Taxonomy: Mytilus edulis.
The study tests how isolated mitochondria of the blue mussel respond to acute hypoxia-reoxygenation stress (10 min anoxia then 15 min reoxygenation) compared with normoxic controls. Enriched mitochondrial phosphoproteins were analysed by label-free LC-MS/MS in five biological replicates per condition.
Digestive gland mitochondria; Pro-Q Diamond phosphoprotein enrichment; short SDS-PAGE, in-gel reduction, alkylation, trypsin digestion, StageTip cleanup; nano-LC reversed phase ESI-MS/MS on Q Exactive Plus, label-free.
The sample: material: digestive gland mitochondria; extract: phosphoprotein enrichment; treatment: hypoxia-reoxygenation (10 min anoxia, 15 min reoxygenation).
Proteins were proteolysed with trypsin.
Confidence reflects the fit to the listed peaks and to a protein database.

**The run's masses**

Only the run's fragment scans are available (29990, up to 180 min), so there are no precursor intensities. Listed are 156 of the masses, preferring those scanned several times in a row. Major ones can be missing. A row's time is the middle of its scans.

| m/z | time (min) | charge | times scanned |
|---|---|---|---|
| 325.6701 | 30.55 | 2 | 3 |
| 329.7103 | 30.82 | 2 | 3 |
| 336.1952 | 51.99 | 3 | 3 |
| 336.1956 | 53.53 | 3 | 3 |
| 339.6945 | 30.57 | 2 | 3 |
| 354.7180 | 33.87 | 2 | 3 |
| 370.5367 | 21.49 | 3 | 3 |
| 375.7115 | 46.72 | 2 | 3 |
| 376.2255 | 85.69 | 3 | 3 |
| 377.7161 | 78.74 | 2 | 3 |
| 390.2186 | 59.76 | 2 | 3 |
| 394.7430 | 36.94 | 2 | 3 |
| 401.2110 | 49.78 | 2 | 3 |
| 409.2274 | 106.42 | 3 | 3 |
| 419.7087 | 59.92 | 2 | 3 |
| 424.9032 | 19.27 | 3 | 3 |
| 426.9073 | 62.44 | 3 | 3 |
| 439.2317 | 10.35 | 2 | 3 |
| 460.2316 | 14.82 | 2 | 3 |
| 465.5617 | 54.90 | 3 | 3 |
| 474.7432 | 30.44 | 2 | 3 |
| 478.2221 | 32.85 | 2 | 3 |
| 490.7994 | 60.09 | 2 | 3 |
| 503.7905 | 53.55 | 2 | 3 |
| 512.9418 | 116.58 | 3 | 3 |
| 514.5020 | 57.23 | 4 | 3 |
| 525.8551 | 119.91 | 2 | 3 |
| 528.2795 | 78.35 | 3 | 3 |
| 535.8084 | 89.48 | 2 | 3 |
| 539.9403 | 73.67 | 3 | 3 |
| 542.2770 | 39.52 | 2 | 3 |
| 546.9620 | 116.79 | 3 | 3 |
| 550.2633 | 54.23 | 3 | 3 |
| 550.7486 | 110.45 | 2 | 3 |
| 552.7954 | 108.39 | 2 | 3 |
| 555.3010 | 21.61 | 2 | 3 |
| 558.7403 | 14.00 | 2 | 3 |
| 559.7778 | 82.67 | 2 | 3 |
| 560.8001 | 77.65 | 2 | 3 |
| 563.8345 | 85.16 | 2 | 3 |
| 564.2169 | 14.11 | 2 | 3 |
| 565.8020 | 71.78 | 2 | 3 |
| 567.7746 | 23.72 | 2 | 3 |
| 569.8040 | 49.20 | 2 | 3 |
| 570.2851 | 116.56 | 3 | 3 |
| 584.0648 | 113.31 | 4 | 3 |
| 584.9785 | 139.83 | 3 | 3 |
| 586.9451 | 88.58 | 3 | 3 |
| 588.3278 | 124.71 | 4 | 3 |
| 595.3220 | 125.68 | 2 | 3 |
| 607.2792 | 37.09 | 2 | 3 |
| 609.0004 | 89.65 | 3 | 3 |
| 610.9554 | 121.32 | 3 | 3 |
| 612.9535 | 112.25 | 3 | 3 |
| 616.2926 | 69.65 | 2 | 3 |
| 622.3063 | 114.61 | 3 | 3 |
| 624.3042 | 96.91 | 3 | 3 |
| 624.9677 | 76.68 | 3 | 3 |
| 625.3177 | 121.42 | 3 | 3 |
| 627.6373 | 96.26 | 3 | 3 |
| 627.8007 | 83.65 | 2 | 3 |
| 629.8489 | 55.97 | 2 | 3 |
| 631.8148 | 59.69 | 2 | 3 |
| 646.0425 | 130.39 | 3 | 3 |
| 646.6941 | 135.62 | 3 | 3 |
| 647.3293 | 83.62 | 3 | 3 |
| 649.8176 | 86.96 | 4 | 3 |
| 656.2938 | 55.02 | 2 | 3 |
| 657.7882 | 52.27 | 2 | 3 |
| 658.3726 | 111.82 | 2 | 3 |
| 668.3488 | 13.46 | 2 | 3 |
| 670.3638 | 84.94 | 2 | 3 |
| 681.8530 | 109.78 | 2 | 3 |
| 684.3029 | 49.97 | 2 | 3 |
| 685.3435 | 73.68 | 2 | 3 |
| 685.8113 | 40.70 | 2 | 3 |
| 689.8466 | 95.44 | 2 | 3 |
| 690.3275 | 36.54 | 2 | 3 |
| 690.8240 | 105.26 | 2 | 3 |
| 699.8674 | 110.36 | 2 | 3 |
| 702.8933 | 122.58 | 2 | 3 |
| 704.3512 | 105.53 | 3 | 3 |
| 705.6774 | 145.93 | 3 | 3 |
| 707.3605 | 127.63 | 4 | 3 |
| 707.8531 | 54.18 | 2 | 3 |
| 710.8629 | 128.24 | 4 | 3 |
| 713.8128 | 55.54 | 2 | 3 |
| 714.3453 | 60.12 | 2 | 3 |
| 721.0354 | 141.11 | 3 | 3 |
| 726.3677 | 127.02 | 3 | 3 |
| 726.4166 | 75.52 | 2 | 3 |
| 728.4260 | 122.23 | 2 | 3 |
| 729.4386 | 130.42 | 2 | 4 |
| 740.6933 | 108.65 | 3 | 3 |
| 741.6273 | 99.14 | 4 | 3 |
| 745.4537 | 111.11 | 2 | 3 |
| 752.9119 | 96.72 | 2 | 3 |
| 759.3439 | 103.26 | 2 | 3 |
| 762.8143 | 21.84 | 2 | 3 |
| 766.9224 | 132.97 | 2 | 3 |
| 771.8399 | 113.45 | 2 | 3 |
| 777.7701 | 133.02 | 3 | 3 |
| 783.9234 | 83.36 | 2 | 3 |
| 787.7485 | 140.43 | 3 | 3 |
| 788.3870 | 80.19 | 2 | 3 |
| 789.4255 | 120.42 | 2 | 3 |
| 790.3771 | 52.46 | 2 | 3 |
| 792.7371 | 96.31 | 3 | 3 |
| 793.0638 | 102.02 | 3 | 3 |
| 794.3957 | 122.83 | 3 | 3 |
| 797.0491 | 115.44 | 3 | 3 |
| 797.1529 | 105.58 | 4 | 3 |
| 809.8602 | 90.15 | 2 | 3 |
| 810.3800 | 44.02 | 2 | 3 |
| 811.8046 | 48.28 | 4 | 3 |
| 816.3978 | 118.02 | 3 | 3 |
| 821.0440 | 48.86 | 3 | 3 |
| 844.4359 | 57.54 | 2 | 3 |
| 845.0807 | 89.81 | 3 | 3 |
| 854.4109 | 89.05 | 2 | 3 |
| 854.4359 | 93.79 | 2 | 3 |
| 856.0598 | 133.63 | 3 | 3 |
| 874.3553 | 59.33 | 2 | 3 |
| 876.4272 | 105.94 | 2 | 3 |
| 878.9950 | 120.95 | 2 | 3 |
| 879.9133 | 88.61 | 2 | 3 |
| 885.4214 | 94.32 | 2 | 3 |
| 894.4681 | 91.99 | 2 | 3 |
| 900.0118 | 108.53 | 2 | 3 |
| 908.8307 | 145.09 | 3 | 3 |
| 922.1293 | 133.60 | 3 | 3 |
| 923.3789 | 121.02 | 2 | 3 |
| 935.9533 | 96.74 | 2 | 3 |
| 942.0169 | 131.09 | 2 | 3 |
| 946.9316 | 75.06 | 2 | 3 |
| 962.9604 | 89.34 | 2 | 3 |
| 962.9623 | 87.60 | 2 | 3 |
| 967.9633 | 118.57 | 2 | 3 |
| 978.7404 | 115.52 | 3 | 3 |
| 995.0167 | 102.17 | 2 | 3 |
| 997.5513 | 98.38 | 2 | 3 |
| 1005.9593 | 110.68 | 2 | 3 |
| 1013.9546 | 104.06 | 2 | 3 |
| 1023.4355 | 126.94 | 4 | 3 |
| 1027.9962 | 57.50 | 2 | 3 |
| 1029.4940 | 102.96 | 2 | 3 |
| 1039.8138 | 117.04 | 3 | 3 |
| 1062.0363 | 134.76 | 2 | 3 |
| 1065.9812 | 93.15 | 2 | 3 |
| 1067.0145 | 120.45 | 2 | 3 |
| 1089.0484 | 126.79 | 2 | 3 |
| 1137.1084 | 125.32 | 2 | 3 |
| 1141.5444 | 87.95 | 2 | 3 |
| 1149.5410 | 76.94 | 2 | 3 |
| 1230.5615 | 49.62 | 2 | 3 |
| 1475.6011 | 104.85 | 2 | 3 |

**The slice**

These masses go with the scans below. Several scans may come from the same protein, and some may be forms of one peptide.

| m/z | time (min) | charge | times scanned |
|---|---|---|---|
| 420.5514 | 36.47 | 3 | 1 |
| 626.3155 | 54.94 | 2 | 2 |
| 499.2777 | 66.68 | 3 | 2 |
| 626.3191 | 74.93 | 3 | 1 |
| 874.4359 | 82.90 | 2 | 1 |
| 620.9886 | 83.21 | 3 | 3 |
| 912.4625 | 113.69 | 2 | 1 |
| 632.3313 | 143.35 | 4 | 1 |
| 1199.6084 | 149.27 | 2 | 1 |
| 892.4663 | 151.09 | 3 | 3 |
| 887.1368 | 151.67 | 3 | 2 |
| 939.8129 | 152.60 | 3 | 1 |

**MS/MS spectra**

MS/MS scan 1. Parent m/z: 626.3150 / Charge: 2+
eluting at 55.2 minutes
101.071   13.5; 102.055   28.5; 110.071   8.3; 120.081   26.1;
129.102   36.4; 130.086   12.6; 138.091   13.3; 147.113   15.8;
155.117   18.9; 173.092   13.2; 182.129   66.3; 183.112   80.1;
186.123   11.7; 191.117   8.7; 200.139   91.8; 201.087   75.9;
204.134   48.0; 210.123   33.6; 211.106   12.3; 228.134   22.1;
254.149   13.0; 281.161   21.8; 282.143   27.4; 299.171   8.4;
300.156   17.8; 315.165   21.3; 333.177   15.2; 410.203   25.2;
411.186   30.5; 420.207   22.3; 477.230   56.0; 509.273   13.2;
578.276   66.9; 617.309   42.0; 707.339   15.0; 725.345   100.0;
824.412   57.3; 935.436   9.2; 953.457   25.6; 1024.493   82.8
Matched peaks:
y7: 725.35
a2: 200.14
y10: 1024.49
int(AE): 201.09
y6: 578.28
y8: 824.41
y5: 477.23
y2: 204.13
precursor-H2O^2: 617.31
y1-H2O: 129.10
b2-H2O: 210.12
b4-NH3: 411.19
Imm-E: 102.06
b3-NH3: 282.14
Imm-F: 120.08
y9: 953.46
b4-H2O: 410.20
y4: 420.21
b2: 228.13
b3-H2O: 281.16
y3-H2O: 315.17
int(VAE): 300.16
y1: 147.11
y3: 333.18
y7-H2O: 707.34
a1: 101.07
b5-H2O: 509.27
int(AE-CO): 173.09
y1-NH3: 130.09
b2-NH3: 211.11
y2-H2O: 186.12
b3: 299.17
Candidate: QVAEVFTGSEGK (0.99)

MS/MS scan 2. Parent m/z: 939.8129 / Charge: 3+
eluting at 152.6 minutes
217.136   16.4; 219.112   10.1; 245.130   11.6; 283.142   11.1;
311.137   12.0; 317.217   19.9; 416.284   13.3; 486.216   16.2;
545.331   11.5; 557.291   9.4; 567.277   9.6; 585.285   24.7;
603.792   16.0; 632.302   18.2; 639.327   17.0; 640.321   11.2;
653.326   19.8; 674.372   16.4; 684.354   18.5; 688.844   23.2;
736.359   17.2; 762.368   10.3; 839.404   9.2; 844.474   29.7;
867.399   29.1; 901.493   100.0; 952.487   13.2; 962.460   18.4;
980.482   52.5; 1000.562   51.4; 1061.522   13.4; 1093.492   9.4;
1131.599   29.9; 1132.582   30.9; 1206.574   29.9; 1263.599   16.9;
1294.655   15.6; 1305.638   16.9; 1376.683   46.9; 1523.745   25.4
Matched peaks:
y9: 901.49
b9: 980.48
y10: 1000.56
b13: 1376.68
b11: 1206.57
y11: 1131.60
y8: 844.47
b8: 867.40
b14: 1523.75
b13^2: 688.84
y3: 317.22
b12^2: 653.33
y12-NH3^2: 639.33
b12: 1305.64
y6: 674.37
a2: 217.14
b11^2: 603.79
y12: 1294.66
y4: 416.28
a9: 952.49
int(FY): 311.14
b2: 245.13
y5: 545.33
int(FY-CO): 283.14
int(AF): 219.11
a8: 839.40
Candidate: IMAGELDHLPEVAFYMVGGIEEVVAK (0.99)

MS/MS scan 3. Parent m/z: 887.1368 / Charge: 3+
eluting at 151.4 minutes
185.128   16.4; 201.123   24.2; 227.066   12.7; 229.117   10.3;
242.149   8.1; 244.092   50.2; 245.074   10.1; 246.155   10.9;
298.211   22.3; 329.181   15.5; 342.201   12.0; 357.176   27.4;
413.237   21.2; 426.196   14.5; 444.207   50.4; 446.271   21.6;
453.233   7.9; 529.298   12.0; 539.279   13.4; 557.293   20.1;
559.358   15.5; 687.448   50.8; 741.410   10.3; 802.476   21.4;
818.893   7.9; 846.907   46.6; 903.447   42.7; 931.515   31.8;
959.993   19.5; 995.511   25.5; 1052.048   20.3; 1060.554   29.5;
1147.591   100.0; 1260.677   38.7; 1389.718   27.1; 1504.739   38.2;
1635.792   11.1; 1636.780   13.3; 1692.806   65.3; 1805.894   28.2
Matched peaks:
y10: 1147.59
y15: 1692.81
y6: 687.45
b4: 444.21
int(QD): 244.09
y15^2: 846.91
y16^2: 903.45
y11: 1260.68
y13: 1504.74
y8: 931.52
y9: 1060.55
y16: 1805.89
int(LQD): 357.18
y12: 1389.72
y18^2: 995.51
b2: 201.12
int(IIA): 298.21
y4: 446.27
y7: 802.48
int(DIIA): 413.24
y19^2: 1052.05
b5: 557.29
y17^2: 959.99
int(IA): 185.13
b3: 329.18
y5: 559.36
b4-H2O: 426.20
b5-H2O: 539.28
int(DE-H2O): 227.07
a5: 529.30
int(DII): 342.20
y14: 1635.79
y2: 246.16
b7: 741.41
int(DI): 229.12
int(DE): 245.07
int(LQ): 242.15
Candidate: SLQDIIAILGMDELSEEDKLTVAR (0.99)

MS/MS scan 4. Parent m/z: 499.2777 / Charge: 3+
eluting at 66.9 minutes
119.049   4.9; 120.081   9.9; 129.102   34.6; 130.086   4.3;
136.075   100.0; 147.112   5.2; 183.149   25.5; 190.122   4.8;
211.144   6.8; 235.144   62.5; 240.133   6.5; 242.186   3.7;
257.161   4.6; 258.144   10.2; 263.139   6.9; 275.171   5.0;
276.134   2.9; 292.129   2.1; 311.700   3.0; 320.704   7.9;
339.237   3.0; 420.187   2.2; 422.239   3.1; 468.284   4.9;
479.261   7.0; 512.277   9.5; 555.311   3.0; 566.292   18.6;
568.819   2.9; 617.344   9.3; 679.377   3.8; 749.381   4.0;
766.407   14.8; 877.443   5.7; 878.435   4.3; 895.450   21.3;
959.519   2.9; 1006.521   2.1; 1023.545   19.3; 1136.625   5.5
Matched peaks:
Imm-Y: 136.08
a2: 235.14
y1-H2O: 129.10
int(PL-CO): 183.15
y8: 895.45
y9: 1023.55
y5: 566.29
y7: 766.41
y2-NH3: 258.14
Imm-F: 120.08
y9^2: 512.28
y11^2: 617.34
y4: 479.26
b2: 263.14
int(PL): 211.14
y4^2: 240.13
y8-H2O: 877.44
y10: 1136.63
y1: 147.11
y2: 275.17
int(PLKE): 468.28
y2-H2O: 257.16
y1-NH3: 130.09
y7-NH3: 749.38
y6: 679.38
int(LK): 242.19
y3: 422.24
int(PLK): 339.24
int(PLKES): 555.31
int(FQ): 276.13
y10^2: 568.82
int(SGFQ): 420.19
int(SGF): 292.13
y9-NH3: 1006.52
Candidate: YVPLKESISGFQK (0.99)

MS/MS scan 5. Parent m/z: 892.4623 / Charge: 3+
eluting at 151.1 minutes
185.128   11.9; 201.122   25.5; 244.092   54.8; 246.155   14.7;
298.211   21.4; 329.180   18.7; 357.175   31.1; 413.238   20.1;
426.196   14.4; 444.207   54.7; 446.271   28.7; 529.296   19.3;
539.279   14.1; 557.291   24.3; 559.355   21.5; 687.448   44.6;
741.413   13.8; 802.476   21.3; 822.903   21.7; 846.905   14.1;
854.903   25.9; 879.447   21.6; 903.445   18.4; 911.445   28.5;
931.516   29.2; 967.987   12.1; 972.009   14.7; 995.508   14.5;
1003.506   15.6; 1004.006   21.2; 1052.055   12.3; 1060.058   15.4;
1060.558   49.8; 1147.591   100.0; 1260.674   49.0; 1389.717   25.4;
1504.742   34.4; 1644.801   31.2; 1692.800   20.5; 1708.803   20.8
Compared with scan 3, this peptide measures about 15.98 Da heavier. Shared peaks include scan 3's y6, y7, y8, y9, y10, y11, y12 and y13. Shifted by that mass, divided by the ion's charge: scan 3's y15 to 1708.80, y15^2 to 854.90, y16^2 to 911.45, y17^2 to 967.99, y18^2 to 1003.51.
Matched peaks:
y10: 1147.59
int(QD): 244.09
b4: 444.21
y9: 1060.56
y11: 1260.67
y6: 687.45
y13: 1504.74
y15-CH4SO: 1644.80
int(LQD): 357.18
y8: 931.52
y4: 446.27
y16^2: 911.45
y15^2: 854.90
b2: 201.12
y12: 1389.72
b5: 557.29
y15-CH4SO^2: 822.90
y16-CH4SO^2: 879.45
y5: 559.36
int(IIA): 298.21
y7: 802.48
y18^2 isotope: 1004.01
y15: 1708.80
int(DIIA): 413.24
a5: 529.30
b3: 329.18
y18^2: 1003.51
y2: 246.16
b4-H2O: 426.20
b5-H2O: 539.28
b7: 741.41
y17^2: 967.99
int(IA): 185.13
Candidate: SLQDIIAILGM[Oxidation]DELSEEDKLTVAR (0.99)

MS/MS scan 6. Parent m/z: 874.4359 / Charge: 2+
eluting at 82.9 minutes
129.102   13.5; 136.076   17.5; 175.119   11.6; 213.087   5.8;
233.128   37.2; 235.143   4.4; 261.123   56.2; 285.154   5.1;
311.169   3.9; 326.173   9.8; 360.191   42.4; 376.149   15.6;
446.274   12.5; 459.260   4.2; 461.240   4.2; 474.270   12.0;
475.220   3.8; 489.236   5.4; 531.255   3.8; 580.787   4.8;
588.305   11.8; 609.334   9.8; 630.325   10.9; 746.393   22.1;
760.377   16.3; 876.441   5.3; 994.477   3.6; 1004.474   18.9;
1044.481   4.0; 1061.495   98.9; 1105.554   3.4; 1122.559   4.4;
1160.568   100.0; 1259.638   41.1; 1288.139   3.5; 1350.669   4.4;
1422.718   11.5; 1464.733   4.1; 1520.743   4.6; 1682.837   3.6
Matched peaks:
y10: 1160.57
y9: 1061.50
int(PY): 261.12
int(PYV): 360.19
y11: 1259.64
int(PY-CO): 233.13
y6: 746.39
y8: 1004.47
Imm-Y: 136.08
y13^2: 760.38
int(DPY): 376.15
y4: 446.27
b5: 588.31
y1: 175.12
y12: 1422.72
y11^2: 630.33
y5: 609.33
b3: 326.17
int(DP): 213.09
b4: 489.24
y10^2: 580.79
int(PYVV): 459.26
a4: 461.24
y9-NH3: 1044.48
int(DPYV): 475.22
y9^2: 531.26
Candidate: LDPYVVGEEHYTVAR (0.99)

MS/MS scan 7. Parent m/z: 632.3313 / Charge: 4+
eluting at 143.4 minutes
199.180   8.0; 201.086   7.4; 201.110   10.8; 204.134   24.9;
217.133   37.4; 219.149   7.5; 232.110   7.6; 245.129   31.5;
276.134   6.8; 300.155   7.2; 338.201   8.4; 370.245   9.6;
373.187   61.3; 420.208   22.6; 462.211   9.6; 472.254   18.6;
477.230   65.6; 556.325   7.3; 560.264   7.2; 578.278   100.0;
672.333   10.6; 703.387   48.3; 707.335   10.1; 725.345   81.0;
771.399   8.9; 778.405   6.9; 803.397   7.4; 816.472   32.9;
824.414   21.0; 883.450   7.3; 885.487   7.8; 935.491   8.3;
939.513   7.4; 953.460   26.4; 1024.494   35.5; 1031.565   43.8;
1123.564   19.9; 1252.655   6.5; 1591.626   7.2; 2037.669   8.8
Against scan 1, the neutral mass is about 1274.68 Da heavier. The peaks in common include scan 1's y2, y4, y5, y6, y7, y8, y9 and y10.
Matched peaks:
y6: 578.28
y7: 725.35
y5: 477.23
int(QPF): 373.19
b5: 703.39
b8: 1031.57
int(PF-CO): 217.13
y10: 1024.49
b6: 816.47
int(PF): 245.13
y9: 953.46
y2: 204.13
y4: 420.21
y8: 824.41
y11: 1123.56
int(PFQV): 472.25
int(PFQVAE): 672.33
y7-H2O: 707.34
int(QWF): 462.21
b3: 370.25
int(AE): 201.09
y15-H2O^2: 803.40
b4: 556.33
int(VAE): 300.16
y6-H2O: 560.26
int(FQ): 276.13
Candidate: KIQWFLSQPFQVAEVFTGSEGK (0.99)

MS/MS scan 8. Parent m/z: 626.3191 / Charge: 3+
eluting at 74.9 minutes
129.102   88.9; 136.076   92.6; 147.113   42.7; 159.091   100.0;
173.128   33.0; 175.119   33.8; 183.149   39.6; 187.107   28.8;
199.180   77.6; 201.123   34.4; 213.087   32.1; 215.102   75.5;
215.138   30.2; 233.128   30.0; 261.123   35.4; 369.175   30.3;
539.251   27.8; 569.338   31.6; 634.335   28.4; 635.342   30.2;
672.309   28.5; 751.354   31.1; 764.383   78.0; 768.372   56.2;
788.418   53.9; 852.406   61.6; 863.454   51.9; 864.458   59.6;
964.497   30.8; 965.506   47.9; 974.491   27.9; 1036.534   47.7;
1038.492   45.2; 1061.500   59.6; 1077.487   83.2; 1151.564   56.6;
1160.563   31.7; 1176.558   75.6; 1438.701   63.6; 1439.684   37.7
Matched peaks:
Imm-Y: 136.08
y9: 1077.49
a2: 199.18
y10: 1176.56
y12: 1438.70
y13^2: 768.37
y1: 175.12
y9^2: 539.25
Candidate: ILDPYVVGEEH[Oxidation]YTVAR (0.35)

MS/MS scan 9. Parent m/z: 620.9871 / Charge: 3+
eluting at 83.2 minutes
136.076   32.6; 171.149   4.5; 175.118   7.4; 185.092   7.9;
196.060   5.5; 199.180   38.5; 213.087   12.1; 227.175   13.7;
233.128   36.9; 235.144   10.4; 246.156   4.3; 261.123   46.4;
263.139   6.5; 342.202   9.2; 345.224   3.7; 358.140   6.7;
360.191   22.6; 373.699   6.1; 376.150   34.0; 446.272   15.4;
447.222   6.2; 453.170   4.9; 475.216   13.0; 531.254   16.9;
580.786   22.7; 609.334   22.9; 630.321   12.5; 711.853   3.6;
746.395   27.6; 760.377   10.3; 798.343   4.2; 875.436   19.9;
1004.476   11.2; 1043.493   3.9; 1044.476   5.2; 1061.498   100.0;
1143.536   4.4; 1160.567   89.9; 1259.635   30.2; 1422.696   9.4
Relative to scan 6, this peptide measures about 113.08 Da heavier. Recurring here: that scan's y9, y9^2, y10, y10^2, y11, y11^2, y12 and y13^2.
Matched peaks:
y9: 1061.50
y10: 1160.57
int(PY): 261.12
a2: 199.18
int(PY-CO): 233.13
int(DPY): 376.15
Imm-Y: 136.08
y11: 1259.64
y6: 746.40
y5: 609.33
y10^2: 580.79
int(PYV): 360.19
y7: 875.44
y9^2: 531.25
y4: 446.27
b2: 227.18
int(DPYV): 475.22
y11^2: 630.32
int(DP): 213.09
y8: 1004.48
int(YV-CO): 235.14
y13^2: 760.38
y12: 1422.70
b3: 342.20
int(DP-CO): 185.09
y1: 175.12
int(YV): 263.14
y6^2: 373.70
y9-NH3: 1044.48
int(GEEH): 453.17
y10-NH3: 1143.54
y2: 246.16
y9-H2O: 1043.49
y3: 345.22
y12^2: 711.85
Candidate: ILDPYVVGEEHYTVAR (0.99)

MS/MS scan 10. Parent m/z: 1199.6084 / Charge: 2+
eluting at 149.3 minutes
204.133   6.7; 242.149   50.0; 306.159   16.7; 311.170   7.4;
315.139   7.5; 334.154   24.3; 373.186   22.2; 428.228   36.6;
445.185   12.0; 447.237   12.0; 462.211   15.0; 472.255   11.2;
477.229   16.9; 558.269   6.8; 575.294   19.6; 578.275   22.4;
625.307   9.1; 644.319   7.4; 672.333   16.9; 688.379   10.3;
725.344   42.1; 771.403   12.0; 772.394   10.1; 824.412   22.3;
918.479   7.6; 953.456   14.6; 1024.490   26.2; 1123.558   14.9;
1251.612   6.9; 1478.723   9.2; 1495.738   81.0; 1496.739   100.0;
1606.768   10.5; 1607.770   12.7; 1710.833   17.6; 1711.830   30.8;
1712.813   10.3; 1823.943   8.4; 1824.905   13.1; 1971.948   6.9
Relative to scan 7, this peptide measures about 128.09 Da lighter. Recurring here: scan 7's y2, y5, y6, y7, y8, y9, y10 and y11. Moved by the same mass: that scan's b3 to 242.15 (b2 here), b4 to 428.23 (b3 here), b5 to 575.29 (b4 here), b6 to 688.38 (b5 here).
Matched peaks:
y14 isotope: 1496.74
y14: 1495.74
b2: 242.15
y7: 725.34
b3: 428.23
y16 isotope: 1711.83
y10: 1024.49
int(WF): 334.15
y6: 578.28
y8: 824.41
int(QPF): 373.19
b4: 575.29
y16: 1710.83
y5: 477.23
int(PFQVAE): 672.33
int(WF-CO): 306.16
int(QWF): 462.21
y11: 1123.56
y9: 953.46
y15-NH3 isotope: 1607.77
int(WFL): 447.24
int(PFQV): 472.26
y15-NH3: 1606.77
b5: 688.38
y14-NH3: 1478.72
y12: 1251.61
b4-NH3: 558.27
y2: 204.13
Candidate: IQWFLSQPFQVAEVFTGSEGK (0.99)

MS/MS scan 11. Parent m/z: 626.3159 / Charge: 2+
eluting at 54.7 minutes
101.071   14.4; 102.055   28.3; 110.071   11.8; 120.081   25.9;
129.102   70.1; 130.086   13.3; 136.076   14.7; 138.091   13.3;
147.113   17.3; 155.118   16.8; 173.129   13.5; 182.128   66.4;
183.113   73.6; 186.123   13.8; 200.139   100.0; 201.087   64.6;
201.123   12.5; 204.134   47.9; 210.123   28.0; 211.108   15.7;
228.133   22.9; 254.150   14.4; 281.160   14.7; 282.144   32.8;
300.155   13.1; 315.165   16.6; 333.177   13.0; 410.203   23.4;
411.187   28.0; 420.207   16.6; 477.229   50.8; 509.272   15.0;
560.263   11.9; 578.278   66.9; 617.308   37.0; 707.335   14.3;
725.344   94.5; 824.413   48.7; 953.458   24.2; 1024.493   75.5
Same precursor as scan 1. The peaks in common include that scan's y3, y4, y5, y6, y7, y8, y9 and y10.
Matched peaks:
a2: 200.14
y7: 725.34
y10: 1024.49
y1-H2O: 129.10
y6: 578.28
int(AE): 201.09
y5: 477.23
y8: 824.41
y2: 204.13
precursor-H2O^2: 617.31
b3-NH3: 282.14
Imm-E: 102.06
b2-H2O: 210.12
b4-NH3: 411.19
Imm-F: 120.08
y9: 953.46
b4-H2O: 410.20
b2: 228.13
y1: 147.11
y3-H2O: 315.17
y4: 420.21
b2-NH3: 211.11
b5-H2O: 509.27
b3-H2O: 281.16
a1: 101.07
y7-H2O: 707.34
y2-H2O: 186.12
y1-NH3: 130.09
int(VAE): 300.16
y3: 333.18
y6-H2O: 560.26
Candidate: QVAEVFTGSEGK (0.99)

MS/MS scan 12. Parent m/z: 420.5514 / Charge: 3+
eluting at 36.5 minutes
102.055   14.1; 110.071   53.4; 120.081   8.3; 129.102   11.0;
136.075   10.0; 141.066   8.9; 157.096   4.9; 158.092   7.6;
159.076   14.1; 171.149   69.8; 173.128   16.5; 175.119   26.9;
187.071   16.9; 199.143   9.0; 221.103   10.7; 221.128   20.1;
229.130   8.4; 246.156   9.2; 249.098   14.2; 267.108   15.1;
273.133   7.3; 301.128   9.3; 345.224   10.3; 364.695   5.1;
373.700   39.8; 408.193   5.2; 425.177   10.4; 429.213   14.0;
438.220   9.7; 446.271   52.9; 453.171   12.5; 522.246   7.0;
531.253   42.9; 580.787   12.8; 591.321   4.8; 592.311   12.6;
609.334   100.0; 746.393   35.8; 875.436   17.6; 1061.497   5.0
Compared with scan 6, this peptide measures about 488.22 Da lighter. Recurring here: scan 6's y1, y4, y5, y6, y9, y9^2 and y10^2.
Matched peaks:
y5: 609.33
a2: 171.15
Imm-H: 110.07
y4: 446.27
y9^2: 531.25
y6^2: 373.70
y6: 746.39
y1: 175.12
y7: 875.44
int(GE): 187.07
int(EH): 267.11
int(EH-H2O): 249.10
Imm-E: 102.06
int(GE-CO): 159.08
y7-H2O^2: 429.21
y10^2: 580.79
y5-NH3: 592.31
int(GEEH): 453.17
int(VG-CO): 129.10
y3: 345.22
Imm-Y: 136.08
y7^2: 438.22
int(HY): 301.13
y2: 246.16
b2: 199.14
y2-NH3: 229.13
y1-NH3: 158.09
int(HY-CO): 273.13
y9-H2O^2: 522.25
y6-H2O^2: 364.70
y9: 1061.50
int(VG): 157.10
y5-H2O: 591.32
Candidate: VVGEEHYTVAR (0.99)

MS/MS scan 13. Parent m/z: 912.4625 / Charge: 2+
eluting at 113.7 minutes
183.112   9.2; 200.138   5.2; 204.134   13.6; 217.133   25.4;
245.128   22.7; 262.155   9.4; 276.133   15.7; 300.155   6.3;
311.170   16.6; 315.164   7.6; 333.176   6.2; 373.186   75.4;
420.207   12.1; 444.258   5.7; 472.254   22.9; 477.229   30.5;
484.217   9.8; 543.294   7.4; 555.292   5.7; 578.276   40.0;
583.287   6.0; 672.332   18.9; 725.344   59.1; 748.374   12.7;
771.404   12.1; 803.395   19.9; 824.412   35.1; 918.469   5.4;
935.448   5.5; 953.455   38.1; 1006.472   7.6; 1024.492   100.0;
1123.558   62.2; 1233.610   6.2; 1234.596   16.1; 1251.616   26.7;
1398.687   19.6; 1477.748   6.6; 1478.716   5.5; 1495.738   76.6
Relative to scan 11, this peptide measures about 572.29 Da heavier. The peaks in common include that scan's y3, y4, y5, y6, y7, y8, y9 and y10.
Matched peaks:
y10: 1024.49
y14: 1495.74
int(QPF): 373.19
y11: 1123.56
y7: 725.34
y6: 578.28
y9: 953.46
y8: 824.41
y5: 477.23
y12: 1251.62
int(PF-CO): 217.13
int(PFQV): 472.25
int(PF): 245.13
y15-H2O^2: 803.40
y13: 1398.69
int(PFQVAE): 672.33
b3-H2O: 311.17
y12-NH3: 1234.60
int(FQ): 276.13
y2: 204.13
y14^2: 748.37
y4: 420.21
b2-H2O: 183.11
y3-H2O: 315.16
y10-H2O: 1006.47
int(PFQVA): 543.29
int(VAE): 300.16
y3: 333.18
y12-H2O: 1233.61
b5-H2O: 555.29
y9-H2O: 935.45
y14-NH3: 1478.72
Candidate: LSQPFQVAEVFTGSEGK (0.99)

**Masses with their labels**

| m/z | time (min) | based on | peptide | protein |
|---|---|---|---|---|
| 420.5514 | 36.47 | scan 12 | VVGEEHYTVAR | ATP synthase subunit beta (A0A8S3S6H1) |
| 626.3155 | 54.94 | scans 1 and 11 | QVAEVFTGSEGK | ATP synthase subunit beta (A0A8S3S6H1) |
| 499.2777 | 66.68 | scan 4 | YVPLKESISGFQK | ATP synthase subunit beta (A0A8S3S6H1) |
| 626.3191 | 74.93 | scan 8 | ILDPYVVGEEH[Oxidation]YTVAR (only a guess) | ATP synthase subunit beta (A0A8S3S6H1), if the peptide is right |
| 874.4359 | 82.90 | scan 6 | LDPYVVGEEHYTVAR | ATP synthase subunit beta (A0A8S3S6H1) |
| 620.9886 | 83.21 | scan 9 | ILDPYVVGEEHYTVAR | ATP synthase subunit beta (A0A8S3S6H1) |
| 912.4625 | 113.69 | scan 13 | LSQPFQVAEVFTGSEGK | ATP synthase subunit beta (A0A8S3S6H1) |
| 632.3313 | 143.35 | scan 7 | KIQWFLSQPFQVAEVFTGSEGK | ATP synthase subunit beta (A0A8S3S6H1) |
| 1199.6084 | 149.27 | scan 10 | IQWFLSQPFQVAEVFTGSEGK | ATP synthase subunit beta (A0A8S3S6H1) |
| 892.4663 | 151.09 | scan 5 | SLQDIIAILGM[Oxidation]DELSEEDKLTVAR | ATP synthase subunit beta (A0A8S3S6H1) |
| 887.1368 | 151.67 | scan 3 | SLQDIIAILGMDELSEEDKLTVAR | ATP synthase subunit beta (A0A8S3S6H1) |
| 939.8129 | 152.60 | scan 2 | IMAGELDHLPEVAFYMVGGIEEVVAK | ATP synthase subunit beta (A0A8S3S6H1) |

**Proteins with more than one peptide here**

- Scans 1, 2, 3, 4, 5, 6, 7, 9, 10, 11, 12 and 13: 10 peptides of ATP synthase subunit beta (MEDL_31158, A0A8S3S6H1). These scans cover residues 385-400, 411-434 and 437-497 of its 506 residues. Scan 8 may belong here too.